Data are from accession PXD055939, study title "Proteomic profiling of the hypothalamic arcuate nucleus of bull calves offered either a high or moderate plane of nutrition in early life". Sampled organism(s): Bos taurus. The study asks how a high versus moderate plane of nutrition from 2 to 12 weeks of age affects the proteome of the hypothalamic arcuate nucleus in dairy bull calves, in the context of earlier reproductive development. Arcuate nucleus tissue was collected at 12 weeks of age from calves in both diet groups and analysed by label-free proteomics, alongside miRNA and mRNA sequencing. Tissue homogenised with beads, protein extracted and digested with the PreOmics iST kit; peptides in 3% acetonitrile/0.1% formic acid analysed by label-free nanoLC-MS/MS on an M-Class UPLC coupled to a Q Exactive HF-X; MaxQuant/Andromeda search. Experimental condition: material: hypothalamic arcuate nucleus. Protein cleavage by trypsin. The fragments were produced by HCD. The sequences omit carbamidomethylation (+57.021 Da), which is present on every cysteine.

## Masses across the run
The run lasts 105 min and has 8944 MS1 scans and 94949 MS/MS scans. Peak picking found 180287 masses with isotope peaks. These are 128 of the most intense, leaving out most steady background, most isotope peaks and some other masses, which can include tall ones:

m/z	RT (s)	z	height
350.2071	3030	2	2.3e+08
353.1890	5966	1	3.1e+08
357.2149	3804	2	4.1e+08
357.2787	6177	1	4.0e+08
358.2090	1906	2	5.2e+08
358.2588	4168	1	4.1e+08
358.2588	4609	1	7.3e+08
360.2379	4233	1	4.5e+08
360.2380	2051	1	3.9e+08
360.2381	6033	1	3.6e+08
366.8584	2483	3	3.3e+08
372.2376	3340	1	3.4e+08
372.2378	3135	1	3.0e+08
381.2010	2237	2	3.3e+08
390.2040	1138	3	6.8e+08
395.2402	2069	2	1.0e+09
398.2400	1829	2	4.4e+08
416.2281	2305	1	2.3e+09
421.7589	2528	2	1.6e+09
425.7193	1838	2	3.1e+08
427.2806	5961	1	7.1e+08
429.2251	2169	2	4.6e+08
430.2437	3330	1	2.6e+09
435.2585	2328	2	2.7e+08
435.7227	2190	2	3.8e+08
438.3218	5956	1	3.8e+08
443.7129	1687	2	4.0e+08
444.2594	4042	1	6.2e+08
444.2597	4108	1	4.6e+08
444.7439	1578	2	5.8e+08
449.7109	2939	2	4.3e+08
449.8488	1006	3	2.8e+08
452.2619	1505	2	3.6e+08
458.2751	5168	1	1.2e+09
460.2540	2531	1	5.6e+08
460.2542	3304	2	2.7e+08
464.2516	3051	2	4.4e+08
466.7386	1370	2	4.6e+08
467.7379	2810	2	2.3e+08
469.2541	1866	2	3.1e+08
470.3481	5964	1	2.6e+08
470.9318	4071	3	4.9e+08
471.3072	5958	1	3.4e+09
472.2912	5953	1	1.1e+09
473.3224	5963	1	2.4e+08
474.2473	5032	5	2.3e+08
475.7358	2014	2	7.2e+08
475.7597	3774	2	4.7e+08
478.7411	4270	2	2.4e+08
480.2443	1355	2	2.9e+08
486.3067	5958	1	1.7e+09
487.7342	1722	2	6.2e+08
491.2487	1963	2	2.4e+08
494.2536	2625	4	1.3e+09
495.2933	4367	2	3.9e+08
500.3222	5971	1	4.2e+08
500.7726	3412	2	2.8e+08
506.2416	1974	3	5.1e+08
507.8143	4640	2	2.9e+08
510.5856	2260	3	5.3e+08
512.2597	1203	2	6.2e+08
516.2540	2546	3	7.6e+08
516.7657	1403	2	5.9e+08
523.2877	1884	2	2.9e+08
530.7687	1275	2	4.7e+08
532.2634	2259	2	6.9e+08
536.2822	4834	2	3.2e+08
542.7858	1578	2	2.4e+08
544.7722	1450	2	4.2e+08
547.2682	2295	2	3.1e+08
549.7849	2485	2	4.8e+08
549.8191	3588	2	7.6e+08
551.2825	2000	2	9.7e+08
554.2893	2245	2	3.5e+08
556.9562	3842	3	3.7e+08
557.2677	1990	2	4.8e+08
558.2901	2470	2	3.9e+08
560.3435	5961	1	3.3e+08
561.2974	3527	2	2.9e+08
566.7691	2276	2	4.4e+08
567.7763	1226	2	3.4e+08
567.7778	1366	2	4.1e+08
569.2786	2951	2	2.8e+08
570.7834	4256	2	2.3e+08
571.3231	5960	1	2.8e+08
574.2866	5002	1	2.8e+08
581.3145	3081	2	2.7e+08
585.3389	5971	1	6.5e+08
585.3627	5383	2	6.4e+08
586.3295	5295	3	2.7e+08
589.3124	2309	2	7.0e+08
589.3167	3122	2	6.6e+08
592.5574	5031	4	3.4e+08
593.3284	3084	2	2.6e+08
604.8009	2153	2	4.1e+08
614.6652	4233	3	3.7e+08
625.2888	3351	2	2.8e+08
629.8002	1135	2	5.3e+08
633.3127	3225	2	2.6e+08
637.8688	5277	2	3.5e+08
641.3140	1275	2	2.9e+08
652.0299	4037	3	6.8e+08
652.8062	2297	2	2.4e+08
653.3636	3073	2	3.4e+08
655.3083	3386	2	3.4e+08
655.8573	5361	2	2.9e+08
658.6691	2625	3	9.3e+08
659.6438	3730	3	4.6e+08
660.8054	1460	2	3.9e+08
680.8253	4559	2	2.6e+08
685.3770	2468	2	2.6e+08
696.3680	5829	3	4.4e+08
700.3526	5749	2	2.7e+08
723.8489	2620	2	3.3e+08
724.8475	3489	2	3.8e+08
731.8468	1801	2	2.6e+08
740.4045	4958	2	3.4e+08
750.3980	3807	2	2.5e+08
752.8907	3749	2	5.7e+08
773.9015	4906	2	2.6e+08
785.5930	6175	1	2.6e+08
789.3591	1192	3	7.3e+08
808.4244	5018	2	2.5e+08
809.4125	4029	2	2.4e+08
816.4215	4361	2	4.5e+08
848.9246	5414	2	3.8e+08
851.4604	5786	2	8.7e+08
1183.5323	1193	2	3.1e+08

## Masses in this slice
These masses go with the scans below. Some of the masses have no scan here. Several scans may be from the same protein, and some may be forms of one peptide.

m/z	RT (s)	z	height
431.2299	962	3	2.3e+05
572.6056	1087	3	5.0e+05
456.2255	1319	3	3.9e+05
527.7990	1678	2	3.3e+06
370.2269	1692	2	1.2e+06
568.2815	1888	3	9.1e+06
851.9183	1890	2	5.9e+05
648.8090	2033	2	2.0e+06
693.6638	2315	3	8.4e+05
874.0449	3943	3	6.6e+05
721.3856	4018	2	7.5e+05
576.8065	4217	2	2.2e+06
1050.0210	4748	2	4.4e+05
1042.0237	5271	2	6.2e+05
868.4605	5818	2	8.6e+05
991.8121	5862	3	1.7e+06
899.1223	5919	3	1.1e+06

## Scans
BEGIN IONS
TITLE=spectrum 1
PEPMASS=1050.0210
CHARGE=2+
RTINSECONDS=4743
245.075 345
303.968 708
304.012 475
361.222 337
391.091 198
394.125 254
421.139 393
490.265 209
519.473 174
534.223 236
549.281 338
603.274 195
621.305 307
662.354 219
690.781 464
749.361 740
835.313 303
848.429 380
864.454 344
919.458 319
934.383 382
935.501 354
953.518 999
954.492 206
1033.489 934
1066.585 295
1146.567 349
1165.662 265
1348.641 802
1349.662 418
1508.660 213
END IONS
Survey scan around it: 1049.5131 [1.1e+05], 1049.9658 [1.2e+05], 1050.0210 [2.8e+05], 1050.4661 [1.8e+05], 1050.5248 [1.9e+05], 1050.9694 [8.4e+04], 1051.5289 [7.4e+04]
Match: DSAM[Oxidation]IDDAVVIPSHQVTTLA
Certainty: strong, 90%
Protein: Ankyrin 2 (ANK2, A0AAA9T728)
Explained peaks: 421.14 -> b4+, 534.22 -> b5+, 549.28 -> int(PSHQV), 835.31 -> b8+, 934.38 -> b9+, 935.50 -> y9-H2O+, 1066.59 -> y10+, 1165.66 -> y11+

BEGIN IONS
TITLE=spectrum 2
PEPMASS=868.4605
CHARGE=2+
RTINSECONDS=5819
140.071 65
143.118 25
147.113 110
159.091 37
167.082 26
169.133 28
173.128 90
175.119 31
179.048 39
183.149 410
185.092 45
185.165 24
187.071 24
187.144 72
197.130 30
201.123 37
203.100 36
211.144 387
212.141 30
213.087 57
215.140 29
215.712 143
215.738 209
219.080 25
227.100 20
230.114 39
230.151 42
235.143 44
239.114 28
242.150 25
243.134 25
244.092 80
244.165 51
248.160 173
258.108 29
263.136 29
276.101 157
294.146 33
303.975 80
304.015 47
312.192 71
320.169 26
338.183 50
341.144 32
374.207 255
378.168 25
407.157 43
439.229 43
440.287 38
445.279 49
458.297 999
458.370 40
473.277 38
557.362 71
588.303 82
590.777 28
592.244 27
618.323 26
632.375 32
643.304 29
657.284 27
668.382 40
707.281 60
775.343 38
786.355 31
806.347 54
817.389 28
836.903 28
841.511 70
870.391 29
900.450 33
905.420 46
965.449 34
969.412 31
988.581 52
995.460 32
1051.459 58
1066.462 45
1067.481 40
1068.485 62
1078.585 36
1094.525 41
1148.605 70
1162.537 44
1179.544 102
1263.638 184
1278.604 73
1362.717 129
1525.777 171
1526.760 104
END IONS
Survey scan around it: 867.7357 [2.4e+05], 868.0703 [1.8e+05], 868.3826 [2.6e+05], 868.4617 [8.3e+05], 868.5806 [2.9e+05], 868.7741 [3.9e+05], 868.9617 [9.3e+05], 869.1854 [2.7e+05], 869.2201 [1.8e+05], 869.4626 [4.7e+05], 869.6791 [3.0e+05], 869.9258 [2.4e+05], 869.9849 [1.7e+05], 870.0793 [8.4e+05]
Match: PIYVDCFGNLVPLTK
Certainty: very strong, 99%
Protein: Ankyrin 2 (ANK2, A0AAA9T728)
Explained peaks: 147.11 -> y1+, 169.13 -> int(VP-CO), 183.15 -> a2+, 187.14 -> int(LT-CO), 197.13 -> int(VP), 211.14 -> b2+, 215.14 -> int(LT), 230.15 -> y2-H2O+, 248.16 -> y2+, 312.19 -> int(PLT), 374.21 -> b3+, 378.17 -> int(YVD), 440.29 -> y4-H2O+, 445.28 -> a4+, 458.30 -> y4+, 473.28 -> b4+, 557.36 -> y5+, 588.30 -> b5+, 841.51 -> y8+, 988.58 -> y9+, 1066.46 -> b9+, 1148.61 -> y10+, 1162.54 -> b10-NH3+, 1179.54 -> b10+, 1263.64 -> y11+, 1278.60 -> b11+, 1362.72 -> y12+, 1525.78 -> y13+

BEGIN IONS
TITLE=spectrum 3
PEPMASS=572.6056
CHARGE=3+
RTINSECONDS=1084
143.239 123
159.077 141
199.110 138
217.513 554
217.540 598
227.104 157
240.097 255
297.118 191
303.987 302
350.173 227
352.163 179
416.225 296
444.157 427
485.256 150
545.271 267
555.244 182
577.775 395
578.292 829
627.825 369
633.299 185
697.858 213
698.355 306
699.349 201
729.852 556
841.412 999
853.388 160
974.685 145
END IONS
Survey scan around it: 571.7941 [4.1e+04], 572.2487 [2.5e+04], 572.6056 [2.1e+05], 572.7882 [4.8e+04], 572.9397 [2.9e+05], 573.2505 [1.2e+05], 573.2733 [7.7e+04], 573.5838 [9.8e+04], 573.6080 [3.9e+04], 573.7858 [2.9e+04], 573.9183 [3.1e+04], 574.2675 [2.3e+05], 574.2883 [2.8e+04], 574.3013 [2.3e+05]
Match: EQGM[Oxidation]VGEKPEAQGPSR
Certainty: strong, 90%
Protein: Ankyrin 2 (ANK2, A0AAA9T728)
Explained peaks: 227.10 -> int(PE), 240.10 -> b2-H2O+, 297.12 -> b3-H2O+, 416.23 -> y4+, 444.16 -> b4-H2O+, 485.26 -> y9++, 578.29 -> y11++, 627.83 -> y12++, 697.86 -> y14-CH4SO++, 698.36 -> y14-CH4SO++ 13C, 729.85 -> y14++, 841.41 -> y8+

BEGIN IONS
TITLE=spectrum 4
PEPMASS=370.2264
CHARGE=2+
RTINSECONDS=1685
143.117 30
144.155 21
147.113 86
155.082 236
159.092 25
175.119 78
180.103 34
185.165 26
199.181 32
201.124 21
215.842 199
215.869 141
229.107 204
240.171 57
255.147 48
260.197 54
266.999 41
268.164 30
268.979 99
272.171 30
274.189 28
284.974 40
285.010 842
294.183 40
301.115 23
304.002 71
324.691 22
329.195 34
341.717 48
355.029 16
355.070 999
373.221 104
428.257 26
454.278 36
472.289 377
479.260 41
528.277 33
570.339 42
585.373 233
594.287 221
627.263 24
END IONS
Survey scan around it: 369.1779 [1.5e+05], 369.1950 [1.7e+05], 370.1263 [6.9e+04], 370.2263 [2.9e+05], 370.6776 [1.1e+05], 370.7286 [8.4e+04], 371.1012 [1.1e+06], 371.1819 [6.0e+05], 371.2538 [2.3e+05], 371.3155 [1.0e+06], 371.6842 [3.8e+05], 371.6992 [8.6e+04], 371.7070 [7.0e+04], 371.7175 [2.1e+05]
Match: GPIVTPR
Certainty: very strong, 99%
Protein: Ankyrin 2 (ANK2, A0AAA9T728)
Explained peaks: 155.08 -> b2+, 175.12 -> y1+, 240.17 -> a3+, 255.15 -> y2-NH3+, 268.16 -> b3+, 272.17 -> y2+, 341.72 -> y6++, 373.22 -> y3+, 454.28 -> y4-H2O+, 472.29 -> y4+, 585.37 -> y5+

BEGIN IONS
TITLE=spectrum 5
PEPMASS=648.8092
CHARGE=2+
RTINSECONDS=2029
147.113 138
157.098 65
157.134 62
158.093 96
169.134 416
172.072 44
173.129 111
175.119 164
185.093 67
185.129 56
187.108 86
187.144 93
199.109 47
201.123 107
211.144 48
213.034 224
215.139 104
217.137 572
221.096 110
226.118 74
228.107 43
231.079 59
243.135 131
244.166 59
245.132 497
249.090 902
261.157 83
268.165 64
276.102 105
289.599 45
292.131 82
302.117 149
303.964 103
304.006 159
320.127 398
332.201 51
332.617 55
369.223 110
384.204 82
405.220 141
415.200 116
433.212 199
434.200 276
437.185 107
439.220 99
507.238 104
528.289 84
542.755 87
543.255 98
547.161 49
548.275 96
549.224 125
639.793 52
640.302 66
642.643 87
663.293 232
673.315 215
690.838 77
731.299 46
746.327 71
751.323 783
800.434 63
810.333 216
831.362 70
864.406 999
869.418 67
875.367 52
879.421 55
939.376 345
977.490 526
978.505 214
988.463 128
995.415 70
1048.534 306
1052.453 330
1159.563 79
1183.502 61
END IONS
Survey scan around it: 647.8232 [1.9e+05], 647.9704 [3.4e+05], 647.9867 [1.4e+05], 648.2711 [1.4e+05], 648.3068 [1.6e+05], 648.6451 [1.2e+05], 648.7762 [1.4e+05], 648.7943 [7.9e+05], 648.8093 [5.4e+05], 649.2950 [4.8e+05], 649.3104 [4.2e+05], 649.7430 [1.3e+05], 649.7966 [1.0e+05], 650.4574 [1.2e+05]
Match: M[Oxidation]TAILTTDGSDR
Certainty: very strong, 99%
Protein: Ankyrin 2 (ANK2, A0AAA9T728)
Explained peaks: 157.13 -> int(AI-CO), 158.09 -> y1-NH3+, 175.12 -> y1+, 185.09 -> b2-CH4SO+, 185.13 -> int(AI), 187.14 -> int(LT-CO), 215.14 -> int(LT), 221.10 -> a2+, 231.08 -> b2-H2O+, 249.09 -> b2+, 292.13 -> a3+, 302.12 -> b3-H2O+, 320.13 -> b3+, 405.22 -> a4+, 415.20 -> b4-H2O+, 433.21 -> b4+, 434.20 -> y4+, 528.29 -> b5-H2O+, 549.22 -> y5+, 640.30 -> precursor-NH3++, 751.32 -> y7+, 864.41 -> y8+, 977.49 -> y9+, 1048.53 -> y10+
Likely interfering peptide: LMIEM[Oxidation]DGTENK, 2+, precursor 648.79. Ions: 147.11 -> y1+, 245.13 -> b2+, 261.16 -> y2+, 663.29 -> y6+, 810.33 -> y7+, 939.38 -> y8+, 1052.45 -> y9+, 1183.50 -> y10+

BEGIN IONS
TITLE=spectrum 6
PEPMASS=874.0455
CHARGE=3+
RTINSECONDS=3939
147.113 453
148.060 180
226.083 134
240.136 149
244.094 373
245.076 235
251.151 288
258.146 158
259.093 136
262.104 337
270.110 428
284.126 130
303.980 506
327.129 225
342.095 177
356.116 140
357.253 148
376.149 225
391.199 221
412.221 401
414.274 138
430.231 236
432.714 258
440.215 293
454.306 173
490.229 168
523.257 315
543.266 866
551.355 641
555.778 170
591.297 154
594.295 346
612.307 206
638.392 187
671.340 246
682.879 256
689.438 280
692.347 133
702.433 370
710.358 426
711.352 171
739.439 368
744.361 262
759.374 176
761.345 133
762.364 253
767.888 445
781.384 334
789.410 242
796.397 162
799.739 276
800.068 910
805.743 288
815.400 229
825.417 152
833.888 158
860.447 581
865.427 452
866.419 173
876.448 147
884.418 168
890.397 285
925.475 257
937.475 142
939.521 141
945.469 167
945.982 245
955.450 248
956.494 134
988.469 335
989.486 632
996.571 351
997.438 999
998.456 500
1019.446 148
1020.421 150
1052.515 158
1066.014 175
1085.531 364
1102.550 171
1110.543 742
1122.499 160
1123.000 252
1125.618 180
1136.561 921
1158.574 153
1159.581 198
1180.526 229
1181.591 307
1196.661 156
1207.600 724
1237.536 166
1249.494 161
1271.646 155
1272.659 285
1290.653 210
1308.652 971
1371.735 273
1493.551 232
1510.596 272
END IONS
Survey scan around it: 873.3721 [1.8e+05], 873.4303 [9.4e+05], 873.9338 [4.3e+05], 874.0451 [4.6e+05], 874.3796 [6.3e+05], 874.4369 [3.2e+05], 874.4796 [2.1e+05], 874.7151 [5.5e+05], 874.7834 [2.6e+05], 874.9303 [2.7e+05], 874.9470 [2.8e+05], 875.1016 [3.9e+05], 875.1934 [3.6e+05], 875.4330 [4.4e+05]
Match: HLGDSSLATDLPSAKDDFEEDDNE
Certainty: strong, 90%
Protein: a variant or close relative of Ankyrin 2 (ANK2, A0AAA9T728)
Explained peaks: 148.06 -> y1+, 244.09 -> y2-H2O+, 245.08 -> y2-NH3+, 251.15 -> b2+, 262.10 -> y2+, 391.20 -> b8++, 432.71 -> b9-H2O++, 490.23 -> b10-H2O++, 555.78 -> b11++, 692.35 -> b7-H2O+, 710.36 -> b7+, 781.38 -> b8+, 796.40 -> b16-NH3++, 1110.54 -> b11+, 1122.50 -> b21++, 1123.00 -> b21++ 13C, 1207.60 -> b12+, 1493.55 -> y13-NH3+, 1510.60 -> y13+
Likely interfering peptide: GPDGLTAFEATDNQAIK, 2+, precursor 874.43. Ions: 147.11 -> y1+, 270.11 -> b3+, 327.13 -> b4+, 440.22 -> b5+, 759.37 -> b8+, 789.41 -> y7+, 860.45 -> y8+, 1136.56 -> y10+, 1308.65 -> y12+

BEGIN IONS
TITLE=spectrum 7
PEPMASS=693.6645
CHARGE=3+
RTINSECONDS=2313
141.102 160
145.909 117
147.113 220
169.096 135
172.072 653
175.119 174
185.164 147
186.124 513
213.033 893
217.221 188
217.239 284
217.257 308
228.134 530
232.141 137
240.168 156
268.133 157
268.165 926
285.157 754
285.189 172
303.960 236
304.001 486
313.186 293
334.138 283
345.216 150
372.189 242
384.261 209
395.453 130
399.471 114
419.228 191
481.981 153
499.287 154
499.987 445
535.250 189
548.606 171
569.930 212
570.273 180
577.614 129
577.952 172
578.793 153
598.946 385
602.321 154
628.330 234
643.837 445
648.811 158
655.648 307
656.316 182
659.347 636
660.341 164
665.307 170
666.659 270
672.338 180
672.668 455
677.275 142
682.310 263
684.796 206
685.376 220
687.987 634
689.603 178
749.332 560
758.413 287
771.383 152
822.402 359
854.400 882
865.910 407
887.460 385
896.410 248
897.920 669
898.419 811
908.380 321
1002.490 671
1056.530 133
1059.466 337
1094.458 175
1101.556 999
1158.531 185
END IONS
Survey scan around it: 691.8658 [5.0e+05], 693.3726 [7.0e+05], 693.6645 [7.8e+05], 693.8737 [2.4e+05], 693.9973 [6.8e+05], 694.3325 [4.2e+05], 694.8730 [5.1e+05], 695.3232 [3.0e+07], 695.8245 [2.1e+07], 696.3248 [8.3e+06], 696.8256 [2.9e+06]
Match: NGLSPLHM[Oxidation]AAQGDHVECVK
Certainty: strong, 90%
Protein: Ankyrin 2 (ANK2, A0AAA9T728)
Explained peaks: 147.11 -> y1+, 172.07 -> b2+, 268.13 -> y4++, 285.16 -> b3+, 372.19 -> b4+, 535.25 -> y4+, 598.95 -> y16+++, 655.65 -> y18+++, 687.99 -> precursor-NH3+++, 749.33 -> y13++, 771.38 -> y6+, 822.40 -> y15-CH4SO++, 854.40 -> y15++, 897.92 -> y16++, 898.42 -> y16++ 13C

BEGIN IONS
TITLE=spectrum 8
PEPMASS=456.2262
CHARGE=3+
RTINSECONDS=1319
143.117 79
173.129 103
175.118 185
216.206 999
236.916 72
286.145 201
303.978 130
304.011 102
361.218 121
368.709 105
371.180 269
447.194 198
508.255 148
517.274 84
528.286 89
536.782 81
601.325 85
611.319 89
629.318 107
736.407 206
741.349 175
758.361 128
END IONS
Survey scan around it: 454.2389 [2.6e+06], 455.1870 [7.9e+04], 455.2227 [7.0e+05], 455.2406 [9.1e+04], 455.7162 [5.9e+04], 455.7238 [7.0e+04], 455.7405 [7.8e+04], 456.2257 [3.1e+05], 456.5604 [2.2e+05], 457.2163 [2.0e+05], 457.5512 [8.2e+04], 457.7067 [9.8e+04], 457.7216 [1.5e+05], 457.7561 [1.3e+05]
Match: TERIEETM[Oxidation]SVR
Certainty: very strong, 99%
Protein: Ankyrin 2 (ANK2, A0AAA9T728)
Explained peaks: 175.12 -> y1+, 361.22 -> y3+, 371.18 -> b6-NH3++, 508.26 -> y4+, 601.33 -> a5+, 611.32 -> b5-H2O+, 629.32 -> b5+, 741.35 -> b6-NH3+, 758.36 -> b6+

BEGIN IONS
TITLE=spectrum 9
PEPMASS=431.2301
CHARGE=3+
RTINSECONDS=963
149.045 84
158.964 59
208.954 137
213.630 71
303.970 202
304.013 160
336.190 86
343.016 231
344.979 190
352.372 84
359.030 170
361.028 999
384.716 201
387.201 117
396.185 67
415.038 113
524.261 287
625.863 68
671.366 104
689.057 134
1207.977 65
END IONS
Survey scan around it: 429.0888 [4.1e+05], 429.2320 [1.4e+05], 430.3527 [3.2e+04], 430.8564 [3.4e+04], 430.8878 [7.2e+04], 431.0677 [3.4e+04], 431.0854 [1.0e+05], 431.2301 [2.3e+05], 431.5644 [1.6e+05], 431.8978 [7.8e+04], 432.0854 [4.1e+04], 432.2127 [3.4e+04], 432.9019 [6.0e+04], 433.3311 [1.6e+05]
Match: TERHPPVSPSGK
Certainty: strong, 90%
Protein: Ankyrin 2 (ANK2, A0AAA9T728)
Explained peaks: 336.19 -> y7++, 384.72 -> y8++, 387.20 -> b3+, 524.26 -> b4+, 671.37 -> y7+

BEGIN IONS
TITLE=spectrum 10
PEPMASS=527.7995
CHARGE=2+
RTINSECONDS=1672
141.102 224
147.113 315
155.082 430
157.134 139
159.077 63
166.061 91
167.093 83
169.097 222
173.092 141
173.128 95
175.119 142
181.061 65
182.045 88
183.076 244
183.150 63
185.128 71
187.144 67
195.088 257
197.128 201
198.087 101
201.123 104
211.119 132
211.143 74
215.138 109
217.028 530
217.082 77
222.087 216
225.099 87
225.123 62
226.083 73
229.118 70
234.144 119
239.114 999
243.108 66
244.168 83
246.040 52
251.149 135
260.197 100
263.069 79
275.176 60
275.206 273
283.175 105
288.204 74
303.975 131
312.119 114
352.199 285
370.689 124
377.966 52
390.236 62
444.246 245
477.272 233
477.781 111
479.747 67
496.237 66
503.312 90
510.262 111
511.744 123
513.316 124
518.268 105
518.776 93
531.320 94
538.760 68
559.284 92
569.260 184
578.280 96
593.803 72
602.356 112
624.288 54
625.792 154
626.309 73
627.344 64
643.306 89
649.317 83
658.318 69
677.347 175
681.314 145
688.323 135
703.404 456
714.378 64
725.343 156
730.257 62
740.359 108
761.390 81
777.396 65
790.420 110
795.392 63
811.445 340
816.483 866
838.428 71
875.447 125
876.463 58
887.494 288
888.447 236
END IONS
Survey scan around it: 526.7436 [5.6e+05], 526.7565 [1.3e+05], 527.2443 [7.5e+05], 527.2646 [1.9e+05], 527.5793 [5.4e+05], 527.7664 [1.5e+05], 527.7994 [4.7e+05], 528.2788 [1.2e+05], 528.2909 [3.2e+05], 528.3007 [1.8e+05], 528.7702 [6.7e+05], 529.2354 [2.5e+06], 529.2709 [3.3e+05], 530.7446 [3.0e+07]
Match: THLTASPSLK
Certainty: very strong, 99%
Protein: Ankyrin 2 (ANK2, A0AAA9T728)
Explained peaks: 147.11 -> y1+, 211.12 -> a2+, 239.11 -> b2+, 260.20 -> y2+, 352.20 -> b3+, 477.27 -> y9++, 531.32 -> y5+, 602.36 -> y6+, 703.40 -> y7+, 777.40 -> b8-H2O+, 795.39 -> b8+, 816.48 -> y8+

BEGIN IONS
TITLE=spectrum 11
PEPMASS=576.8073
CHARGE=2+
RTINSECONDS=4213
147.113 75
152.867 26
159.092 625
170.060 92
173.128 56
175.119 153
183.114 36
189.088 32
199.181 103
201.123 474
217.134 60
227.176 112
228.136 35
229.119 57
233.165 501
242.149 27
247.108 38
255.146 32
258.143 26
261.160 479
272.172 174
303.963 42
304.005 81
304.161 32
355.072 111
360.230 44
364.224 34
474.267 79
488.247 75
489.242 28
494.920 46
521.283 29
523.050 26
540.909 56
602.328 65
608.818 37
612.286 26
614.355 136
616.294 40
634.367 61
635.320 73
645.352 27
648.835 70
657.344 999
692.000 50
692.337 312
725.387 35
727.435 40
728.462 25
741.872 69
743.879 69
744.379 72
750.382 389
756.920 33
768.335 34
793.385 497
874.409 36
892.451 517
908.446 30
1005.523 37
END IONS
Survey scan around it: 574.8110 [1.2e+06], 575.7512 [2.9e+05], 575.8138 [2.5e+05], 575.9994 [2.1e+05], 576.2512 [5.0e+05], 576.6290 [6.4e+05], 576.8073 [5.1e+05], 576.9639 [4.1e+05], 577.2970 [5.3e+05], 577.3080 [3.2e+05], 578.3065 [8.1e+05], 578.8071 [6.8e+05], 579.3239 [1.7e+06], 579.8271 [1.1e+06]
Match: FLVTGFSEPR
Certainty: very strong, 99%
Protein: Ankyrin 2 (ANK2, A0AAA9T728)
Explained peaks: 175.12 -> y1+, 233.17 -> a2+, 255.15 -> y2-NH3+, 258.14 -> int(VTG), 261.16 -> b2+, 272.17 -> y2+, 360.23 -> b3+, 488.25 -> y4+, 635.32 -> y5+, 692.34 -> y6+, 793.39 -> y7+, 892.45 -> y8+

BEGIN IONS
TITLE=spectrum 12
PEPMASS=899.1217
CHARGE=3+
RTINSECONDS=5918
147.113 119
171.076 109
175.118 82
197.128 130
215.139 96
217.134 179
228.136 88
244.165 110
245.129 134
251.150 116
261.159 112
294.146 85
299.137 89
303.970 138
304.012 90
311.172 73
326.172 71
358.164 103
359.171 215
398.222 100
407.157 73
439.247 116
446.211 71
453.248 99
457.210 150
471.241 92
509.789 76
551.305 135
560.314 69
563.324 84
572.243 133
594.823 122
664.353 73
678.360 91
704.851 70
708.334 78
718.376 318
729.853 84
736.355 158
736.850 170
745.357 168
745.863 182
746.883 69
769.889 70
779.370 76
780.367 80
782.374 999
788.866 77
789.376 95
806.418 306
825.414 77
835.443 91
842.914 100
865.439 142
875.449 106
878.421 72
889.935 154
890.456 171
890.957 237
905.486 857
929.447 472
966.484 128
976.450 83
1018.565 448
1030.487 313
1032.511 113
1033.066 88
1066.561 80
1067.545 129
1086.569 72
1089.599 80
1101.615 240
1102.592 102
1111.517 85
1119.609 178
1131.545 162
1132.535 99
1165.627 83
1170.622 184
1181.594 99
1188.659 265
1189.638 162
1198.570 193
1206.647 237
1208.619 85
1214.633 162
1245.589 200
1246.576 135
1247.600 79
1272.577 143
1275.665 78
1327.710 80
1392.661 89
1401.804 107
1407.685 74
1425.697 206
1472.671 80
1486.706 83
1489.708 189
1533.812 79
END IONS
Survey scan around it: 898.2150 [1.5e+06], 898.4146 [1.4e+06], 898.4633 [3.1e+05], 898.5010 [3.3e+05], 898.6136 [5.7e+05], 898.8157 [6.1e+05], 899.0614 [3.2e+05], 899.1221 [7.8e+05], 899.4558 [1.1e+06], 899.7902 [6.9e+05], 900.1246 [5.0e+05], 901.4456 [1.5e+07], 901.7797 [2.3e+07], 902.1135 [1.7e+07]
Match: AQLHLDQVLTSPFNTTFPLDYM[Oxidation]K
Certainty: very strong, 99%
Protein: Ankyrin 2 (ANK2, A0AAA9T728)
Explained peaks: 147.11 -> y1+, 197.13 -> int(LT-H2O), 215.14 -> int(LT), 217.13 -> int(PF-CO), 228.14 -> int(QV), 245.13 -> int(PF), 251.15 -> int(LH), 294.15 -> y2+, 326.17 -> int(PLD), 359.17 -> int(PFN), 453.25 -> b8++, 457.21 -> y3+, 509.79 -> b9++, 551.31 -> b10-H2O++, 560.31 -> b10++, 563.32 -> b5+, 572.24 -> y4+, 594.82 -> b11-H2O++, 678.36 -> b6+, 708.33 -> int(PFNTTF), 718.38 -> y6-CH4SO+, 736.36 -> y12-H2O++, 736.85 -> y12-NH3++, 745.36 -> y12++, 745.86 -> y12++ 13C, 780.37 -> y13-NH3++, 782.37 -> y6+, 788.87 -> y13++, 789.38 -> b7-NH3+, 806.42 -> b7+, 875.45 -> b16-NH3++, 905.49 -> b8+, 929.45 -> y7+, 1018.57 -> b9+, 1030.49 -> y8+, 1067.55 -> y9-CH4SO+, 1101.62 -> b10-H2O+, 1102.59 -> b10-NH3+, 1119.61 -> b10+, 1131.55 -> y9+, 1181.59 -> y10-CH4SO+, 1188.66 -> b11-H2O+, 1189.64 -> b11-NH3+, 1206.65 -> b11+, 1245.59 -> y10+, 1392.66 -> y11+, 1472.67 -> y12-NH3+, 1489.71 -> y12+

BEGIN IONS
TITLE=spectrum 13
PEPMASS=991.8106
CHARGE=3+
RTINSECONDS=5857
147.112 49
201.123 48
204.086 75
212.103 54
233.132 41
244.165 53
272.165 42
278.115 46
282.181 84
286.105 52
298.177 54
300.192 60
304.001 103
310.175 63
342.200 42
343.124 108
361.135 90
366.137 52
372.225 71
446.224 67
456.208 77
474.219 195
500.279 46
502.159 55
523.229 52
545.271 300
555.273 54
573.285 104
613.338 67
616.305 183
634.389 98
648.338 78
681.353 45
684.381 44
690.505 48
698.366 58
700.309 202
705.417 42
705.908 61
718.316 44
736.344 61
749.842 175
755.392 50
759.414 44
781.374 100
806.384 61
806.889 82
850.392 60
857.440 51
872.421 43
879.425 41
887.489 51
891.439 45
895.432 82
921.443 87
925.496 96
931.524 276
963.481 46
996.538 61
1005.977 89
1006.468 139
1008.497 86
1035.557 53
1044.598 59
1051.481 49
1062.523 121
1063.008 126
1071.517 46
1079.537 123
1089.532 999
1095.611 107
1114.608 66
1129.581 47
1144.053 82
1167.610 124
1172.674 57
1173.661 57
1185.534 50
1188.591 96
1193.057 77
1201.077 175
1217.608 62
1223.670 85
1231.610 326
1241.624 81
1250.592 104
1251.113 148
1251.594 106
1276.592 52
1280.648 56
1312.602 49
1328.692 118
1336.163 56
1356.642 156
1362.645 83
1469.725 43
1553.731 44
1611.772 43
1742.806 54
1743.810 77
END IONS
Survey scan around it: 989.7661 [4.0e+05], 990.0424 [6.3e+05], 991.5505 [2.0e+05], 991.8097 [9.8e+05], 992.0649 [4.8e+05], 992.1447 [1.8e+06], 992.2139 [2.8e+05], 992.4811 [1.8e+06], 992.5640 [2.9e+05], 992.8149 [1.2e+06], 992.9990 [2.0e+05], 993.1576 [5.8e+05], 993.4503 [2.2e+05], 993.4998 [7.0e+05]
Match: DSTGLVNYLTEDLNSYVPPHEEQPQK
Certainty: strong, 90%
Protein: Ankyrin 2 (ANK2, A0AAA9T728)
Explained peaks: 147.11 -> y1+, 286.11 -> b3-H2O+, 343.12 -> b4-H2O+, 361.14 -> b4+, 372.23 -> y3+, 446.22 -> a5+, 456.21 -> b5-H2O+, 474.22 -> b5+, 500.28 -> y4+, 545.27 -> y9++, 555.27 -> b6-H2O+, 573.29 -> b6+, 718.32 -> int(PPHEEQ), 850.39 -> b8+, 895.43 -> y7+, 963.48 -> b9+, 1005.98 -> y17++, 1062.52 -> y18++, 1071.52 -> y9-H2O+, 1089.53 -> y9+, 1144.05 -> y19++, 1188.59 -> y10+, 1201.08 -> y20++, 1250.59 -> y21++

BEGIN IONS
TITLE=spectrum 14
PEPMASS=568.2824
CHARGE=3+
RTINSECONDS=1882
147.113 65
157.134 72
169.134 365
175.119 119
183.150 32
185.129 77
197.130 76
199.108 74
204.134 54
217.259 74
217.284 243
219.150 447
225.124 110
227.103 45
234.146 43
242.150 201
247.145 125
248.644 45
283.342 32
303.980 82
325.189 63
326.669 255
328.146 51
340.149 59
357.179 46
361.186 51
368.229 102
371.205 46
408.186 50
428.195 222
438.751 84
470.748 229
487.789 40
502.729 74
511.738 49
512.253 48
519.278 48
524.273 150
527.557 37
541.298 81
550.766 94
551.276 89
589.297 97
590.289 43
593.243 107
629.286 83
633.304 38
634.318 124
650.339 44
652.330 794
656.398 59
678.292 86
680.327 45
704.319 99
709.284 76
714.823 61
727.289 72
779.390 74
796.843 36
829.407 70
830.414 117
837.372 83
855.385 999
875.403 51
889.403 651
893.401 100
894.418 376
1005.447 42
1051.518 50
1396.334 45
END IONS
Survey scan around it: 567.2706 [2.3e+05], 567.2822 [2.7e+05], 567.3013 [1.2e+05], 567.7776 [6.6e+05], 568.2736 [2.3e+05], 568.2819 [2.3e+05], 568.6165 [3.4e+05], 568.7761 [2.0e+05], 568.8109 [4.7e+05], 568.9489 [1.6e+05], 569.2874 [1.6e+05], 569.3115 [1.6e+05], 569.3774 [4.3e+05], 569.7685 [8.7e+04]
Match: TPEPVQPVPEEESHK
Certainty: very strong, 98%
Protein: Ankyrin 2 (ANK2, A0AAA9T728)
Explained peaks: 147.11 -> y1+, 199.11 -> b2+, 325.19 -> int(PVQ), 328.15 -> b3+, 371.21 -> y3+, 428.20 -> y7++, 524.27 -> b5+, 590.29 -> y10++, 629.29 -> y5+, 634.32 -> b6-H2O+, 652.33 -> b6+, 709.28 -> int(PEEESH), 837.37 -> y7-H2O+, 855.39 -> y7+, 1051.52 -> y9+

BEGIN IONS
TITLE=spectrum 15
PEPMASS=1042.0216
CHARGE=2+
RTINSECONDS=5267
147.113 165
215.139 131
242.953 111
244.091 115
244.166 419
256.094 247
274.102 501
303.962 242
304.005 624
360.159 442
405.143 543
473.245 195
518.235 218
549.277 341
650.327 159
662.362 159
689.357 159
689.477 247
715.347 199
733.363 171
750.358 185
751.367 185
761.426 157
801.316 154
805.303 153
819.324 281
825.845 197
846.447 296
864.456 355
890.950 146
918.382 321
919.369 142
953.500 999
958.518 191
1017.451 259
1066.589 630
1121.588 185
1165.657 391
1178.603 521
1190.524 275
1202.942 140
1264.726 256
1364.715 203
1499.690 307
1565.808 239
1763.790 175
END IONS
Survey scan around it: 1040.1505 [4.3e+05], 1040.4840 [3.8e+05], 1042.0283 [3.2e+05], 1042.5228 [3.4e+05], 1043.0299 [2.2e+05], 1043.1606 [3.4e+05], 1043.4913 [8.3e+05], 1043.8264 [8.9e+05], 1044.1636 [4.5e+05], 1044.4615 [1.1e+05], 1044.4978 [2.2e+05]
Compared with scan 1, the neutral mass is about 16.00 Da lighter. Recurring here: scan 1's y10+ and y11+. Shifted by that mass: that scan's b4+ to 405.14, b5+ to 518.24, b8+ to 819.32, b9+ to 918.38.
Match: DSAMIDDAVVIPSHQVTTLA
Certainty: strong, 90%
Protein: Ankyrin 2 (ANK2, A0AAA9T728)
Explained peaks: 256.09 -> b3-H2O+, 274.10 -> b3+, 360.16 -> int(MID), 405.14 -> b4+, 518.24 -> b5+, 549.28 -> int(PSHQV), 650.33 -> int(PSHQVT), 801.32 -> b8-H2O+, 819.32 -> b8+, 918.38 -> b9+, 953.50 -> y9+, 1017.45 -> b10+, 1066.59 -> y10+, 1165.66 -> y11+, 1264.73 -> y12+, 1565.81 -> y15+

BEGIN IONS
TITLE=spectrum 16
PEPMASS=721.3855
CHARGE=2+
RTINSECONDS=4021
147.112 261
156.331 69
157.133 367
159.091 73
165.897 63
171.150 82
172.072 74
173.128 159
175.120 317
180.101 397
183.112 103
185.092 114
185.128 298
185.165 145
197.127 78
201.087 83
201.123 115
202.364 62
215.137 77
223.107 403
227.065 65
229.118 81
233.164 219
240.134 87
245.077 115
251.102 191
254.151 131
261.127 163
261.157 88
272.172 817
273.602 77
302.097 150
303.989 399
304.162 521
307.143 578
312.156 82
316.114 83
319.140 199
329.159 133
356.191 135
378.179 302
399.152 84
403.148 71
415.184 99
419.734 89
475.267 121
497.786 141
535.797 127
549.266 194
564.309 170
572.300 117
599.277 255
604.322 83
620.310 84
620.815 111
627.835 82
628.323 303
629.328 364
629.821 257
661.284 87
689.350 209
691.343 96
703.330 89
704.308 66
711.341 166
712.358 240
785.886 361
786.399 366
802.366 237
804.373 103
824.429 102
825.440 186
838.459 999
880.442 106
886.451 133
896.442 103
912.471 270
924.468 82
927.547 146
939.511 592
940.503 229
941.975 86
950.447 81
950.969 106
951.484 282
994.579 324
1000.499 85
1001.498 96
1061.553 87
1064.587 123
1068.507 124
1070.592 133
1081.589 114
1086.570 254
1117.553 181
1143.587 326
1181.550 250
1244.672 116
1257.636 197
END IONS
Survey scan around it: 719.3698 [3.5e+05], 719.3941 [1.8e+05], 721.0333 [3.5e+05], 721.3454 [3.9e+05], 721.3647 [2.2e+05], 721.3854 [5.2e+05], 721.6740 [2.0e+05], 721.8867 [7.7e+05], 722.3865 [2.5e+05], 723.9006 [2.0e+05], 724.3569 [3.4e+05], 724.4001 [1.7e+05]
Match: ALNGFTPLHIACK
Certainty: very strong, 99%
Protein: Ankyrin 2 (ANK2, A0AAA9T728)
Explained peaks: 147.11 -> y1+, 157.13 -> a2+, 185.13 -> b2+, 307.14 -> y2+, 319.14 -> int(NGF), 356.19 -> b4+, 378.18 -> y3+, 419.73 -> y7++, 572.30 -> y10++, 620.31 -> y11-H2O++, 620.82 -> y11-NH3++, 628.32 -> y5+, 629.33 -> y11++, 838.46 -> y7+, 939.51 -> y8+, 1064.59 -> b10+, 1086.57 -> y9+, 1143.59 -> y10+, 1257.64 -> y11+

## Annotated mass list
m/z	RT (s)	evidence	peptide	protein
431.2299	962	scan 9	TERHPPVSPSGK	ANK2
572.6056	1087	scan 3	EQGM[Oxidation]VGEKPEAQGPSR	ANK2
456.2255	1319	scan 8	TERIEETM[Oxidation]SVR	ANK2
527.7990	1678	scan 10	THLTASPSLK	ANK2
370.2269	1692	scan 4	GPIVTPR	ANK2
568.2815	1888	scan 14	TPEPVQPVPEEESHK	ANK2
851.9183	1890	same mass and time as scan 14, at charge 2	TPEPVQPVPEEESHK	ANK2
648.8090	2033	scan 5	M[Oxidation]TAILTTDGSDR	ANK2
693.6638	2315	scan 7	NGLSPLHM[Oxidation]AAQGDHVECVK	ANK2
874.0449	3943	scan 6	HLGDSSLATDLPSAKDDFEEDDNE	a variant or close relative of ANK2
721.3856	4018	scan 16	ALNGFTPLHIACK	ANK2
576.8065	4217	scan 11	FLVTGFSEPR	ANK2
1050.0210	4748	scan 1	DSAM[Oxidation]IDDAVVIPSHQVTTLA	ANK2
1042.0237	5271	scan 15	DSAMIDDAVVIPSHQVTTLA	ANK2
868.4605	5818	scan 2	PIYVDCFGNLVPLTK	ANK2
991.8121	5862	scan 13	DSTGLVNYLTEDLNSYVPPHEEQPQK	ANK2
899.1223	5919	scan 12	AQLHLDQVLTSPFNTTFPLDYM[Oxidation]K	ANK2

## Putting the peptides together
- Scans 1, 2, 3, 4, 5, 6, 7, 8, 9, 10, 11, 12, 13, 14, 15 and 16: 15 peptides of Ankyrin 2 (ANK2, A0AAA9T728) or of its close relatives.